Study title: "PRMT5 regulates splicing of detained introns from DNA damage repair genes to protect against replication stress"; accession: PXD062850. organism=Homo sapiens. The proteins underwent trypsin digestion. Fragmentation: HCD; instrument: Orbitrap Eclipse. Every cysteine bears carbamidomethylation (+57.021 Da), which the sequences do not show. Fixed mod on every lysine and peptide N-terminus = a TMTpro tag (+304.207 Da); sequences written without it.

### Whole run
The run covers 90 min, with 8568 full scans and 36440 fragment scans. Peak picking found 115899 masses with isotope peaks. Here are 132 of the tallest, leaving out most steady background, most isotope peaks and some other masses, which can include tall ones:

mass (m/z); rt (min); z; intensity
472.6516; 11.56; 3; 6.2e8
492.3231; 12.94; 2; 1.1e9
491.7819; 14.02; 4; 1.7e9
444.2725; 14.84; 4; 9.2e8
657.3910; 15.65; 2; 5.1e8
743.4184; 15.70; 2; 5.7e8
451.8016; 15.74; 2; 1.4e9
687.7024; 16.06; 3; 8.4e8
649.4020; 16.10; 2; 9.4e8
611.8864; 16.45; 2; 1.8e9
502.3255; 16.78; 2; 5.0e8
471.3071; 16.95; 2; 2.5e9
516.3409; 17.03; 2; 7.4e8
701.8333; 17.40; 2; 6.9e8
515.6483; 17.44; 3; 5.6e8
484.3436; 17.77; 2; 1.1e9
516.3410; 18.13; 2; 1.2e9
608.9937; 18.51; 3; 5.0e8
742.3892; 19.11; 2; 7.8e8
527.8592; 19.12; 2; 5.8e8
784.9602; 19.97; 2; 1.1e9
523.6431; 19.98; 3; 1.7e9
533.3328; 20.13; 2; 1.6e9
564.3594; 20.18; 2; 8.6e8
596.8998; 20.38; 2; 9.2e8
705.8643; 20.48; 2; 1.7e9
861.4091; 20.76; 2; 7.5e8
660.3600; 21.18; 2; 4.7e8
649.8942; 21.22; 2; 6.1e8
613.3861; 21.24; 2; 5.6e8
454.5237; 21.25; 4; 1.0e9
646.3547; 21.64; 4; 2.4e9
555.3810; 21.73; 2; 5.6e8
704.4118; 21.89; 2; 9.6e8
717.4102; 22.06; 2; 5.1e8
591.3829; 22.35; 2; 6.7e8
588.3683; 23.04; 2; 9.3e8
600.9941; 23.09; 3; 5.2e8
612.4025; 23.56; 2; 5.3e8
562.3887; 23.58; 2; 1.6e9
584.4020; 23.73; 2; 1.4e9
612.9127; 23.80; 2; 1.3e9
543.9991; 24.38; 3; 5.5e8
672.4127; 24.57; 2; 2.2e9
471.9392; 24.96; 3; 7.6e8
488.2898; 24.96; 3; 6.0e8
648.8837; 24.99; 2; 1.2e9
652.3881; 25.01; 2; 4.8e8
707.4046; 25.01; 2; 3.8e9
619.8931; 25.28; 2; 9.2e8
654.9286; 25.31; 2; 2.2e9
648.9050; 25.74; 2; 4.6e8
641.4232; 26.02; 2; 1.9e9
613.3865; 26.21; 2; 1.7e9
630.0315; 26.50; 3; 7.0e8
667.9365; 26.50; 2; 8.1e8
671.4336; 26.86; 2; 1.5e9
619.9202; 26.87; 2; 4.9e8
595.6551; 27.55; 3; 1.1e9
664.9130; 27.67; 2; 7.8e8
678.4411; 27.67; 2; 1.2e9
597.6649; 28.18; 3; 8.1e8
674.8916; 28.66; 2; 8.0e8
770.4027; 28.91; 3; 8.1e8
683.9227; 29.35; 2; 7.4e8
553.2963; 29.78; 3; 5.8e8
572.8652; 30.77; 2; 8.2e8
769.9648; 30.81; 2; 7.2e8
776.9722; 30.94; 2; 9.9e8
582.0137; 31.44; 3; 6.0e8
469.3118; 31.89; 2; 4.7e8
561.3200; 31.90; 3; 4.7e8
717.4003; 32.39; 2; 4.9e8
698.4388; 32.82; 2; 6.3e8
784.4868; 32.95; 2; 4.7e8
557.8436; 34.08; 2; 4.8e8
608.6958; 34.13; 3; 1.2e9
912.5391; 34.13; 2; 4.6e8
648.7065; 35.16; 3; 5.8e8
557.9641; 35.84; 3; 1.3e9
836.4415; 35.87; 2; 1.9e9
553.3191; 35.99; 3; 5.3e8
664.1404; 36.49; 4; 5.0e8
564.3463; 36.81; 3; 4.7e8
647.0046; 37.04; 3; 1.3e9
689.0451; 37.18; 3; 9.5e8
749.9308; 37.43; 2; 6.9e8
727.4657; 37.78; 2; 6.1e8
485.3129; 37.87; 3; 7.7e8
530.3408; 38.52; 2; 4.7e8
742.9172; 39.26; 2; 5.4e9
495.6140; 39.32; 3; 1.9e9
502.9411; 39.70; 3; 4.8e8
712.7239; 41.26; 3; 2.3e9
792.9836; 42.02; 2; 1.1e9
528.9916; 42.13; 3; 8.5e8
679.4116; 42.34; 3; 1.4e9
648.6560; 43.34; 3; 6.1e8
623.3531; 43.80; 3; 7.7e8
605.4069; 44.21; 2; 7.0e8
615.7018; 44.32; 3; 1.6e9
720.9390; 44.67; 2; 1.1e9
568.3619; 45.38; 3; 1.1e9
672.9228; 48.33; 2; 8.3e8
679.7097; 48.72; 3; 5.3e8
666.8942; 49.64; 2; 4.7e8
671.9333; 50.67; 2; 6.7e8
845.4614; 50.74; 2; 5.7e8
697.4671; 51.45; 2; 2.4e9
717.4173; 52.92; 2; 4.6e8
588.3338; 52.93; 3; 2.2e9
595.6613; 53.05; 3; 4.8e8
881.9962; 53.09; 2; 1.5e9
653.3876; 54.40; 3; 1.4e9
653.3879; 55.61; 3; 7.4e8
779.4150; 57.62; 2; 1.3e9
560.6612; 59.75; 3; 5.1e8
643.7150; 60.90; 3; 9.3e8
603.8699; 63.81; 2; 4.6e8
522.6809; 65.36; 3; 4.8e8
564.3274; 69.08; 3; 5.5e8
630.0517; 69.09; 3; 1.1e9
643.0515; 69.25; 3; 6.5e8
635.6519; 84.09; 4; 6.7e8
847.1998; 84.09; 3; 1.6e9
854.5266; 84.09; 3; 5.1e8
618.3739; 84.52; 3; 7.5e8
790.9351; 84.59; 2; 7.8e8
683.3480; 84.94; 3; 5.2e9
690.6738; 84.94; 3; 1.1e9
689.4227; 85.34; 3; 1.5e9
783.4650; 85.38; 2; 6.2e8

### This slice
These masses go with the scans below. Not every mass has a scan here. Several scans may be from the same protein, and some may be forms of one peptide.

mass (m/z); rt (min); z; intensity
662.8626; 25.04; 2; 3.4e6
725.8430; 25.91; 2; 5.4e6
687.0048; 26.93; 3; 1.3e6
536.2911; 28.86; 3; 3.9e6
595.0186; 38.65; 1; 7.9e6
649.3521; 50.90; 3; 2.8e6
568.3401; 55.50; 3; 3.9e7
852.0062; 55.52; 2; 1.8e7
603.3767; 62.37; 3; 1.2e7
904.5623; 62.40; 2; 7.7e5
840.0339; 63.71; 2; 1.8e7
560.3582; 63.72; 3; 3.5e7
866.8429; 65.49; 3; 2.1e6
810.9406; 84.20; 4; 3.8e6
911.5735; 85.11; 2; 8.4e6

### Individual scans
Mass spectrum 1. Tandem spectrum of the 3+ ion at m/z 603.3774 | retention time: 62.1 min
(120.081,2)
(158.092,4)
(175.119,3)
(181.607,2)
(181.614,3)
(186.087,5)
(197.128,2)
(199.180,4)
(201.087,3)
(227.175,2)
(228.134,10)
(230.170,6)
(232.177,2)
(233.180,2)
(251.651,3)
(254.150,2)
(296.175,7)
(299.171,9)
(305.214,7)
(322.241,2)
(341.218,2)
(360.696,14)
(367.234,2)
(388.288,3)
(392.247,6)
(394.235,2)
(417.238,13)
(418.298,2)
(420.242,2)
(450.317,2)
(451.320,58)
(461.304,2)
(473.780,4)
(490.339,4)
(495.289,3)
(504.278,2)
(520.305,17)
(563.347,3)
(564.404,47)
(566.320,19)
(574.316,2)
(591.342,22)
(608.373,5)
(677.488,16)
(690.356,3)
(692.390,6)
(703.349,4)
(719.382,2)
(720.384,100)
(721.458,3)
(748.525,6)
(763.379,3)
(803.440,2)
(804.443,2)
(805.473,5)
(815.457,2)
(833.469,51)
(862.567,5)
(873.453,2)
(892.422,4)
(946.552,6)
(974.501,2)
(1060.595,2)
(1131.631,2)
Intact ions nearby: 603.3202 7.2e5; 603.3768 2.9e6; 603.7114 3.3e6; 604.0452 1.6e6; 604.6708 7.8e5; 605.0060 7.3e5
Annotated peaks: 451.320 [y1 +K], 564.404 [y2 +L], 677.488 [y3 +L], 748.525 [y4 +A], 862.567 [y5 +N], 392.247 [b1 +S], 520.305 [b2 +Q], 591.342 [b3 +A], 720.384 [b4 +E], 833.469 [b5 +I], 946.552 [b6 +I], 1060.595 [b7 +N], 1131.631 [b8 +A], 574.316 [b3-NH3], 815.457 [b5-H2O], 563.347 [a3], 692.390 [a4], 805.473 [a5], 158.092 [int. NA-CO], 186.087 [int. NA], 199.180 [int. II-CO], 201.087 [int. AE], 227.175 [int. II], 228.134 [int. IN], 299.171 [int. INA], 341.218 [int. IIN], 305.214 [intact tag]
Proposed sequence: SQAEIINALLK
Chance of being right: 99%
Source protein: HEAT repeat-containing protein 3 (HEATR3, Q7Z4Q2)

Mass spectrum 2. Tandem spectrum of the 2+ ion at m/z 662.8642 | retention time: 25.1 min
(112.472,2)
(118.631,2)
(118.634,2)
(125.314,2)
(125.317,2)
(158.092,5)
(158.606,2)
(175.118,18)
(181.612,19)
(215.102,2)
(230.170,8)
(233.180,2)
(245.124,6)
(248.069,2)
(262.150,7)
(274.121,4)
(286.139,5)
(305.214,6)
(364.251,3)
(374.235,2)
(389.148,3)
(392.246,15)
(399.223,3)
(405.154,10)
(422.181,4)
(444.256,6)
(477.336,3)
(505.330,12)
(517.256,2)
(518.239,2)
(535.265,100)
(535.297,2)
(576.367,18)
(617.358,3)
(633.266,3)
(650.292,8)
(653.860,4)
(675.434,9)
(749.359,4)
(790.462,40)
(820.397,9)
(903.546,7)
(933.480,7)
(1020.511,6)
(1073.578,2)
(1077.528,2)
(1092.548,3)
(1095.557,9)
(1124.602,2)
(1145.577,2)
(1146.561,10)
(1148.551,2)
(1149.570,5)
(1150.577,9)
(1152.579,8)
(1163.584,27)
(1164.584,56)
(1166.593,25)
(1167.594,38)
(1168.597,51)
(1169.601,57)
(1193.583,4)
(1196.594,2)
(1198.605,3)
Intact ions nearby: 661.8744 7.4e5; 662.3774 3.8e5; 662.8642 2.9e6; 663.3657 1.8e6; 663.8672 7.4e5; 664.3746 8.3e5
Annotated peaks: 175.118 [y1 +R], 262.150 [y2 +S], 422.181 [y3 +C], 535.265 [y4 +L], 650.292 [y5 +D], 749.359 [y6 +V], 820.397 [y7 +A], 933.480 [y8 +I], 392.246 [b1 +S], 505.330 [b2 +I], 576.367 [b3 +A], 675.434 [b4 +V], 790.462 [b5 +D], 903.546 [b6 +L], 158.092 [y1-NH3], 245.124 [y2-NH3], 405.154 [y3-NH3], 517.256 [y4-H2O], 518.239 [y4-NH3], 633.266 [y5-NH3], 364.251 [a1], 477.336 [a2], 653.860 [p-H2O(2+)], 215.102 [int. VD], 248.069 [int. CS], 274.121 [int. LC], 286.139 [int. AVD], 389.148 [int. DLC], 399.223 [int. IAVD], 305.214 [intact tag]
Proposed sequence: SIAVDLCSR
Chance of being right: 99%
Source protein: HEAT repeat-containing protein 3 (HEATR3, Q7Z4Q2)

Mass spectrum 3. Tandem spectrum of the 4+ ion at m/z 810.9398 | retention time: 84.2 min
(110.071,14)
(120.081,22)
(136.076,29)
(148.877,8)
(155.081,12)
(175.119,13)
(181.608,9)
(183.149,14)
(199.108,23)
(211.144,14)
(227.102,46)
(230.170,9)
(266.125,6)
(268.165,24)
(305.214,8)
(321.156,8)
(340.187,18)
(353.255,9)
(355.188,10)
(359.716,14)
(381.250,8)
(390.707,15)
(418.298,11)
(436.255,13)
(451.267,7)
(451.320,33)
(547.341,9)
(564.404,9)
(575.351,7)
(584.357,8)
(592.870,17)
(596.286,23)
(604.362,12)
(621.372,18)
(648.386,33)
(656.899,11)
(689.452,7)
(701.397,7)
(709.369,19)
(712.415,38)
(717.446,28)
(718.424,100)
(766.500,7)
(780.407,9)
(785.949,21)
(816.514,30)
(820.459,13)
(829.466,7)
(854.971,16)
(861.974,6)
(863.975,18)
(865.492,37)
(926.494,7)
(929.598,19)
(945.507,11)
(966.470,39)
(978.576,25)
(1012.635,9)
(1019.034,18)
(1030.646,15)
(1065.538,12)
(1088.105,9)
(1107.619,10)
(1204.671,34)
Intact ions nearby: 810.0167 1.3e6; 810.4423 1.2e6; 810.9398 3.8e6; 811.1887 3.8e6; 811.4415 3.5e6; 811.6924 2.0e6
Annotated peaks: 175.119 [y1 +R], 451.267 [y3 +IY], 621.372 [y5 +GL], 718.424 [y6 +P], 359.716 [y6(2+)], 865.492 [y7 +F], 978.576 [y8 +L], 1107.619 [y9 +E], 1204.671 [y10 +P], 418.298 [b1 +L], 547.341 [b2 +E], 604.362 [b3 +G], 717.446 [b4 +L], 816.514 [b5 +V], 929.598 [b6 +L], 1030.646 [b7 +T], 584.357 [b8(2+) +H], 648.386 [b9(2+) +Q], 712.415 [b10(2+) +Q], 785.949 [b11(2+) +F], 829.466 [b12(2+) +S], 1019.034 [b15(2+) +SYE], 321.156 [y2-NH3], 701.397 [y6-NH3], 1012.635 [b7-H2O], 575.351 [b8-H2O(2+)], 820.459 [b12-H2O(2+)], 863.975 [b13-H2O(2+)], 945.507 [b14-H2O(2+)], 689.452 [a4], 155.081 [int. PG], 199.108 [int. EP-CO], 227.102 [int. EP], 266.125 [int. HQ], 268.165 [int. PGL], 340.187 [int. PEL], 381.250 [int. PGLI], 110.071 [Imm-H], 120.081 [Imm-F], 136.076 [Imm-Y], 305.214 [intact tag]
Proposed sequence: LEGLVLTHQQFSSYEPELFPGLIYR
Chance of being right: 99%
Source protein: TATA-box-binding protein (TBP, P20226) (or a close relative)

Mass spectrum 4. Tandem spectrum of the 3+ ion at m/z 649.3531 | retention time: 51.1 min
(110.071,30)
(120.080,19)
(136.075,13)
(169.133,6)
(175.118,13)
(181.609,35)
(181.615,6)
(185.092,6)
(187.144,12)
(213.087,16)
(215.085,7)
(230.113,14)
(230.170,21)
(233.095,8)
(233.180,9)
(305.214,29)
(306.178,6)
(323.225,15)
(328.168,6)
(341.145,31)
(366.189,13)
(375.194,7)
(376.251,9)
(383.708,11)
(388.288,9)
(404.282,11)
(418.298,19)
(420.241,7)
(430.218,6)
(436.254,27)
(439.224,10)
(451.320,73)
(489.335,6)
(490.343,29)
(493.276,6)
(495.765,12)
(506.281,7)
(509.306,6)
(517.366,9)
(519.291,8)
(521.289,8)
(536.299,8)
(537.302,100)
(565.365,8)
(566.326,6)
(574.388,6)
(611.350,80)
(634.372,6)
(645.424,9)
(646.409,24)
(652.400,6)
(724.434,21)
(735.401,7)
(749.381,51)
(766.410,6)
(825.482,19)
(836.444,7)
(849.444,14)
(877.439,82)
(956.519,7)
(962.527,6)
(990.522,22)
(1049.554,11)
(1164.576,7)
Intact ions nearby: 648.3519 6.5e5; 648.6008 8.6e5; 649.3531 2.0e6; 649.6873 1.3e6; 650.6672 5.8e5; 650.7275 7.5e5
Annotated peaks: 451.320 [y1 +K], 611.350 [y2 +C], 306.178 [y2(2+)], 724.434 [y3 +L], 825.482 [y4 +T], 956.519 [y5 +M], 436.254 [b1 +M], 537.302 [b2 +T], 749.381 [b4 +PD], 877.439 [b5 +Q], 990.522 [b6 +L], 519.291 [b2-H2O], 509.306 [a2], 849.444 [a5], 962.527 [a6], 185.092 [int. PD-CO], 213.087 [int. PD], 215.085 [int. MT-H2O], 233.095 [int. MT], 341.145 [int. PDQ], 305.214 [intact tag]
Proposed sequence: MTPDQLMTLCK
Chance of being right: 99%
Source protein: HEAT repeat-containing protein 3 (HEATR3, Q7Z4Q2)

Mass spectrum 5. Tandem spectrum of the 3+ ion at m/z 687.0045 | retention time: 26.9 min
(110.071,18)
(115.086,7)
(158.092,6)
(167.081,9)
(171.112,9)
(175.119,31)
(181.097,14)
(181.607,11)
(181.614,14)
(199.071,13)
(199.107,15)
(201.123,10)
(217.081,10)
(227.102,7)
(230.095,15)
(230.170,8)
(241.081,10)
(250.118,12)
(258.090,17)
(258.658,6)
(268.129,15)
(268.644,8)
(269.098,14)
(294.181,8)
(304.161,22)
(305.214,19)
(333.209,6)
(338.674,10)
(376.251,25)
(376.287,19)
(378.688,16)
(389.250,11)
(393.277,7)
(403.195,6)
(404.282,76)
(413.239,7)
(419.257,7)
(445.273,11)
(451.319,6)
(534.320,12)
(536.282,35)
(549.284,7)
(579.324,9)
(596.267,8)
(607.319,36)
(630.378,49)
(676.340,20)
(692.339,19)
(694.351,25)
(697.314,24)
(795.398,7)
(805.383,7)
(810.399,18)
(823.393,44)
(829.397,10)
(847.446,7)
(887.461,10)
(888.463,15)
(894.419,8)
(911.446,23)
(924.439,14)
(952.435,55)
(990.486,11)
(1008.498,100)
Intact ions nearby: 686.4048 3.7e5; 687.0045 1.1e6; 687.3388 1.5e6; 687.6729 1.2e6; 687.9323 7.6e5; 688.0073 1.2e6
Annotated peaks: 175.119 [y1 +R], 304.161 [y2 +E], 596.267 [y4 +YE], 697.314 [y5 +T], 810.399 [y6 +L], 911.446 [y7 +T], 1008.498 [y8 +P], 376.251 [b1 +A], 536.282 [b2 +C], 607.319 [b3 +A], 694.351 [b4 +S], 823.393 [b5 +E], 952.435 [b6 +E], 158.092 [y1-NH3], 894.419 [y7-NH3], 990.486 [y8-H2O], 676.340 [b4-H2O], 805.383 [b5-H2O], 579.324 [a3], 795.398 [a5], 924.439 [a6], 171.112 [int. PT-CO], 181.097 [int. PT-H2O], 199.071 [int. SE-H2O], 199.107 [int. PT], 217.081 [int. SE], 413.239 [int. PTLT], 305.214 [intact tag]
Proposed sequence: ACASEEVPTLTYEER
Chance of being right: 99%
Source protein: Leucine-zipper-like transcriptional regulator 1 (LZTR1, Q8N653)

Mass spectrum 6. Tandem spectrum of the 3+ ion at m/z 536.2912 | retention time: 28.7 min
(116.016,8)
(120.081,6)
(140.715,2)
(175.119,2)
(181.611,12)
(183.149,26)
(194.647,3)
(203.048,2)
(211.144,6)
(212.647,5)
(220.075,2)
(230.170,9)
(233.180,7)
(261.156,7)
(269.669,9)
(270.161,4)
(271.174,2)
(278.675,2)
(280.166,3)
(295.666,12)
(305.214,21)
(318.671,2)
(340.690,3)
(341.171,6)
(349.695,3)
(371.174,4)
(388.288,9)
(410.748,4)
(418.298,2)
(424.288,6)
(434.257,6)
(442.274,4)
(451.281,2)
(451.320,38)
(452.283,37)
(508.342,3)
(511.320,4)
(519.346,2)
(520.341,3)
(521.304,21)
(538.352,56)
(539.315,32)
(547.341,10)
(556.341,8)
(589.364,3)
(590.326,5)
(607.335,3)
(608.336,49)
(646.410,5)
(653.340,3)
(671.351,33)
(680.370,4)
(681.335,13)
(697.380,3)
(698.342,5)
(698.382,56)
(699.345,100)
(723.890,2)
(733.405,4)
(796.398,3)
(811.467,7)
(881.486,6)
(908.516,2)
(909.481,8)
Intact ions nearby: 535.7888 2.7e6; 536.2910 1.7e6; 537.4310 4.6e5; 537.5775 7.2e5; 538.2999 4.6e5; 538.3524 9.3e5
Annotated peaks: 451.320 [y1 +K], 538.352 [y2 +S], 698.382 [y3 +C], 349.695 [y3(2+)], 811.467 [y4 +L], 908.516 [y5 +P], 452.283 [b1 +F], 539.315 [b2 +S], 699.345 [b3 +C], 796.398 [b4 +P], 909.481 [b5 +L], 520.341 [y2-H2O], 680.370 [y3-H2O], 340.690 [y3-H2O(2+)], 521.304 [b2-H2O], 681.335 [b3-H2O], 424.288 [a1], 511.320 [a2], 671.351 [a3], 881.486 [a5], 183.149 [int. PL-CO], 211.144 [int. PL], 371.174 [int. CPL], 120.081 [Imm-F], 305.214 [intact tag]
Proposed sequence: FSCPLCSK
Chance of being right: 99%
Source protein: Krueppel-like factor 16 (KLF16, Q9BXK1)

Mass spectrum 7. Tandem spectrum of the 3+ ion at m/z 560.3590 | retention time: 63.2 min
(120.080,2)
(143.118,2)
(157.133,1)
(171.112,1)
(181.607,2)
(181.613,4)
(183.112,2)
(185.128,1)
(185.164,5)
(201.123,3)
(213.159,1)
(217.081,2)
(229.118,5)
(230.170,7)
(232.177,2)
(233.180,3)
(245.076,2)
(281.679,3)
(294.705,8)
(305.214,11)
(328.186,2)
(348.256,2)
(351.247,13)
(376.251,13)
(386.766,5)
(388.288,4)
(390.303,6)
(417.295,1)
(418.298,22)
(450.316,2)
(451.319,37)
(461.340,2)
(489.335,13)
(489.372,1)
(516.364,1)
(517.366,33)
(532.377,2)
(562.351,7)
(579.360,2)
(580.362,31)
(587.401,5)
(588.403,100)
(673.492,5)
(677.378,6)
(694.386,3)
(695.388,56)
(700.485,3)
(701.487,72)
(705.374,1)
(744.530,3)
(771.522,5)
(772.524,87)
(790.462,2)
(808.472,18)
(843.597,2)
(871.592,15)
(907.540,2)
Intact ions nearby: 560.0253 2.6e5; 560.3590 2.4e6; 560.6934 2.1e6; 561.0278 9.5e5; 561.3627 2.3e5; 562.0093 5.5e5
Annotated peaks: 451.319 [y1 +K], 580.362 [y2 +E], 695.388 [y3 +D], 808.472 [y4 +I], 907.540 [y5 +V], 418.298 [b1 +L], 517.366 [b2 +V], 588.403 [b3 +A], 701.487 [b4 +L], 772.524 [b5 +A], 871.592 [b6 +V], 562.351 [y2-H2O], 281.679 [y2-H2O(2+)], 677.378 [y3-H2O], 790.462 [y4-H2O], 390.303 [a1], 489.372 [a2], 673.492 [a4], 744.530 [a5], 843.597 [a6], 143.118 [int. VA-CO], 157.133 [int. AL-CO], 171.112 [int. VA], 185.128 [int. AL], 185.164 [int. VI-CO], 201.123 [int. ID-CO], 213.159 [int. VI], 217.081 [int. DE-CO], 229.118 [int. ID], 245.076 [int. DE], 328.186 [int. VID], 305.214 [intact tag]
Proposed sequence: LVALAVIDEK
Chance of being right: 99%
Source protein: Protein disulfide-isomerase TMX3 (TMX3, Q96JJ7)

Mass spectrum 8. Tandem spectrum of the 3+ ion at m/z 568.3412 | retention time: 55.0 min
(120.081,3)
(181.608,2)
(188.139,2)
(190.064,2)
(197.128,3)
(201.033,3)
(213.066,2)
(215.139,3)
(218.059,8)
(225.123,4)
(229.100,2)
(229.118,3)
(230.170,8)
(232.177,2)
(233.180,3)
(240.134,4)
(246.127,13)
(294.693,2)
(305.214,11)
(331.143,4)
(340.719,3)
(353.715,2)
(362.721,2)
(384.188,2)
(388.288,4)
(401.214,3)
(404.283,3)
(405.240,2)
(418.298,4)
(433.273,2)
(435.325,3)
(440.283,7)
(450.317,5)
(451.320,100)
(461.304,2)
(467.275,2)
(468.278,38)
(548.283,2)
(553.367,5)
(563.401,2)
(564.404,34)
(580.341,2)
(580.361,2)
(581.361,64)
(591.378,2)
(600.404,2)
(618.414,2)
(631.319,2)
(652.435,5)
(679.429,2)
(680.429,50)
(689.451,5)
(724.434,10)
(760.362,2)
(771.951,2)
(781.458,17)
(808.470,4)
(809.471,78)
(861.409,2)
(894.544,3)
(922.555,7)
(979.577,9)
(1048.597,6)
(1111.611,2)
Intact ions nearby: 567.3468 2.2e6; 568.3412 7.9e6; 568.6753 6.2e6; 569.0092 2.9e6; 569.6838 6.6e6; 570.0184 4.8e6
Annotated peaks: 451.320 [y1 +K], 564.404 [y2 +I], 724.434 [y3 +C], 362.721 [y3(2+)], 781.458 [y4 +G], 894.544 [y5 +L], 468.278 [b1 +Y], 581.361 [b2 +L], 680.429 [b3 +V], 809.471 [b4 +E], 922.555 [b5 +L], 979.577 [b6 +G], 440.283 [a1], 553.367 [a2], 652.435 [a3], 190.064 [int. GC-CO], 218.059 [int. GC], 229.118 [int. VE], 331.143 [int. LGC], 305.214 [intact tag]
Proposed sequence: YLVELGCIK
Chance of being right: 99%
Source protein: Importin subunit alpha-5 (KPNA1, P52294)

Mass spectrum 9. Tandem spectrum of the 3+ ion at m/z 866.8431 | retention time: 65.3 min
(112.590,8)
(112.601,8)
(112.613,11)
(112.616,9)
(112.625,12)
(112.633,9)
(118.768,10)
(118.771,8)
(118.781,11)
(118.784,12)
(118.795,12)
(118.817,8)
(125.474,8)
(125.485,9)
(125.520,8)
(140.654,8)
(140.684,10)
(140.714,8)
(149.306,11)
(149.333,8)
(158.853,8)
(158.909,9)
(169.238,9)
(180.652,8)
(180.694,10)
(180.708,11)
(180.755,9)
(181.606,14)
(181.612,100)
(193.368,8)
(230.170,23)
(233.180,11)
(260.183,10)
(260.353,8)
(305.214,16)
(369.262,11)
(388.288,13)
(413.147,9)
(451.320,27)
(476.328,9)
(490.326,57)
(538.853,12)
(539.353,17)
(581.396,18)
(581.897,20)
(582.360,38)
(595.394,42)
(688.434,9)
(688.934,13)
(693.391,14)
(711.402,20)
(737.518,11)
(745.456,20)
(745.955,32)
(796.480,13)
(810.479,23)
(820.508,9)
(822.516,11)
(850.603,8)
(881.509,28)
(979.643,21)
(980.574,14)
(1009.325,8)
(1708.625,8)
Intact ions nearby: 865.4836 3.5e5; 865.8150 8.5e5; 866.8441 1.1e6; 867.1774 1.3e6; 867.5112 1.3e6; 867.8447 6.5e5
Annotated peaks: 451.320 [y1 +K], 582.360 [y2 +M], 711.402 [y3 +E], 881.509 [y5 +GL], 980.574 [y6 +V], 737.518 [b1 +K], 369.262 [b1(2+)], 850.603 [b2 +L], 979.643 [b3 +E], 490.326 [b3(2+)], 538.853 [b4(2+) +P], 595.394 [b5(2+) +I], 688.434 [b6(2+) +W], 745.456 [b7(2+) +N], 693.391 [y3-H2O], 305.214 [intact tag], 688.934 [b6(2+) M+1], 745.955 [b7(2+) M+1]
Proposed sequence: KLEPIWNEVGLEMK
Chance of being right: 99%
Source protein: Protein disulfide-isomerase TMX3 (TMX3, Q96JJ7)

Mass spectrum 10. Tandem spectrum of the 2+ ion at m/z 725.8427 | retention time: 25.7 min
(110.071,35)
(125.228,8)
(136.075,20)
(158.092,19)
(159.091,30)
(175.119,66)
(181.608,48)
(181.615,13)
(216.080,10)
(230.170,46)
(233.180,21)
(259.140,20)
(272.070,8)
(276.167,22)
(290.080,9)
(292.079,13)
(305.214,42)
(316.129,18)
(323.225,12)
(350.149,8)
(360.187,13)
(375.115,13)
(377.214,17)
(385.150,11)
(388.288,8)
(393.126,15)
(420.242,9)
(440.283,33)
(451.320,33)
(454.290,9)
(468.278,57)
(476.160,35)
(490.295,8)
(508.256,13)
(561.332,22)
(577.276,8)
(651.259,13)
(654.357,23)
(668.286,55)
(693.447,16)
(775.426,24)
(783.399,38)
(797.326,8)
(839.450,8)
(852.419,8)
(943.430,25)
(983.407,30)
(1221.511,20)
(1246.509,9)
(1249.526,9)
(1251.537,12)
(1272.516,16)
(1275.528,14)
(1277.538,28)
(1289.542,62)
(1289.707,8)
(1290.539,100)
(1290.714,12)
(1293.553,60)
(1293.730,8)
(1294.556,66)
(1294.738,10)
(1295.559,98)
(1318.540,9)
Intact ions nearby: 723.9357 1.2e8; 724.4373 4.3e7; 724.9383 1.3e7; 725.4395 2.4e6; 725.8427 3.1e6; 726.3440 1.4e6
Annotated peaks: 175.119 [y1 +R], 276.167 [y2 +T], 377.214 [y3 +T], 508.256 [y4 +M], 668.286 [y5 +C], 797.326 [y6 +E], 983.407 [y7 +W], 468.278 [b1 +Y], 654.357 [b2 +W], 783.399 [b3 +E], 943.430 [b4 +C], 158.092 [y1-NH3], 259.140 [y2-NH3], 360.187 [y3-NH3], 651.259 [y5-NH3], 440.283 [a1], 375.115 [int. CMT-H2O], 393.126 [int. CMT], 476.160 [int. WEC], 136.075 [Imm-Y], 159.091 [Imm-W], 305.214 [intact tag]
Proposed sequence: YWECMTTR
Chance of being right: 99%
Source protein: Set1/Ash2 histone methyltransferase complex subunit ASH2 (ASH2L, Q9UBL3)

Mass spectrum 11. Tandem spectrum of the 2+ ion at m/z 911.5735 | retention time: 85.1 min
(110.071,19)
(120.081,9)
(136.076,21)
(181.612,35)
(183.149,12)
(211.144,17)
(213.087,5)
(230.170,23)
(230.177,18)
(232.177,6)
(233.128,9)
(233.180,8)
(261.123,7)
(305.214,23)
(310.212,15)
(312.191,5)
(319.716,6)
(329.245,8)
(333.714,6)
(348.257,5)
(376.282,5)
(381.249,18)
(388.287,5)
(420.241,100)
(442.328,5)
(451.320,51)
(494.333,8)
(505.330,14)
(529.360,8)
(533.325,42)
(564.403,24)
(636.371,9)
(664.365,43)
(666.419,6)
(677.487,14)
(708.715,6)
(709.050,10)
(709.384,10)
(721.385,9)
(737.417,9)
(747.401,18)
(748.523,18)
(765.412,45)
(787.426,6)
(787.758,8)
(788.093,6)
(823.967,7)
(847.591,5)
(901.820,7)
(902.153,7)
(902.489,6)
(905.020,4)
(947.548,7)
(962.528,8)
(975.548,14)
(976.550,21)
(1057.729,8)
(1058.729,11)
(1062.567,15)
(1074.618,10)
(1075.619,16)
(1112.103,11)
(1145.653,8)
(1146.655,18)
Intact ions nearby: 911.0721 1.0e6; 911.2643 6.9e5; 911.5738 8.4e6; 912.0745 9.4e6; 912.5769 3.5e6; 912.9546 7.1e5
Annotated peaks: 451.320 [y1 +K], 564.403 [y2 +L], 677.487 [y3 +L], 748.523 [y4 +A], 847.591 [y5 +V], 1057.729 [y7 +PL], 420.241 [b1 +D], 533.325 [b2 +I], 664.365 [b3 +M], 765.412 [b4 +T], 975.548 [b6 +PL], 1074.618 [b7 +V], 1145.653 [b8 +A], 747.401 [b4-H2O], 505.330 [a2], 636.371 [a3], 737.417 [a4], 947.548 [a6], 183.149 [int. PL-CO], 211.144 [int. PL], 310.212 [int. PLV], 312.191 [int. TPL], 381.249 [int. PLVA], 494.333 [int. PLVAL], 305.214 [intact tag]
Proposed sequence: DIMTPLVALLK
Chance of being right: 99%
Source protein: HEAT repeat-containing protein 3 (HEATR3, Q7Z4Q2)

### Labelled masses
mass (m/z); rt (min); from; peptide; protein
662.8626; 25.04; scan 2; SIAVDLCSR; HEATR3
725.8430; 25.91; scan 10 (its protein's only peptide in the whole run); YWECMTTR; ASH2L (rests on one peptide)
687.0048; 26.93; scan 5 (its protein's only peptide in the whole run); ACASEEVPTLTYEER; LZTR1 (rests on one peptide)
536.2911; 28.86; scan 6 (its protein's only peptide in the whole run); FSCPLCSK; KLF16 (rests on one peptide)
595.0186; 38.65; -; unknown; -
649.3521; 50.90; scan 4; MTPDQLMTLCK; HEATR3
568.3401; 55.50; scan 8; YLVELGCIK; KPNA1
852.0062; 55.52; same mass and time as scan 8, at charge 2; YLVELGCIK; KPNA1
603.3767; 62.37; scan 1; SQAEIINALLK; HEATR3
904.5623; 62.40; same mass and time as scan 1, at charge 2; SQAEIINALLK; HEATR3
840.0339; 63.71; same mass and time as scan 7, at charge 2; LVALAVIDEK; TMX3
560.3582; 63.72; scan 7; LVALAVIDEK; TMX3
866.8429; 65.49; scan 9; KLEPIWNEVGLEMK; TMX3
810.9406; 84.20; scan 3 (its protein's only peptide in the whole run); LEGLVLTHQQFSSYEPELFPGLIYR; TBP (or a close relative) (rests on one peptide)
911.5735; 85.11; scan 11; DIMTPLVALLK; HEATR3

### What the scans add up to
- Scans 1, 2, 4 and 11: 4 peptides of HEAT repeat-containing protein 3 (HEATR3, Q7Z4Q2). These scans cover residues 122-132, 268-278, 440-448 and 535-545 of its 680 residues.
- Scans 7 and 9: 2 peptides of Protein disulfide-isomerase TMX3 (TMX3, Q96JJ7). These scans cover residues 58-71 and 248-257 of its 454 residues.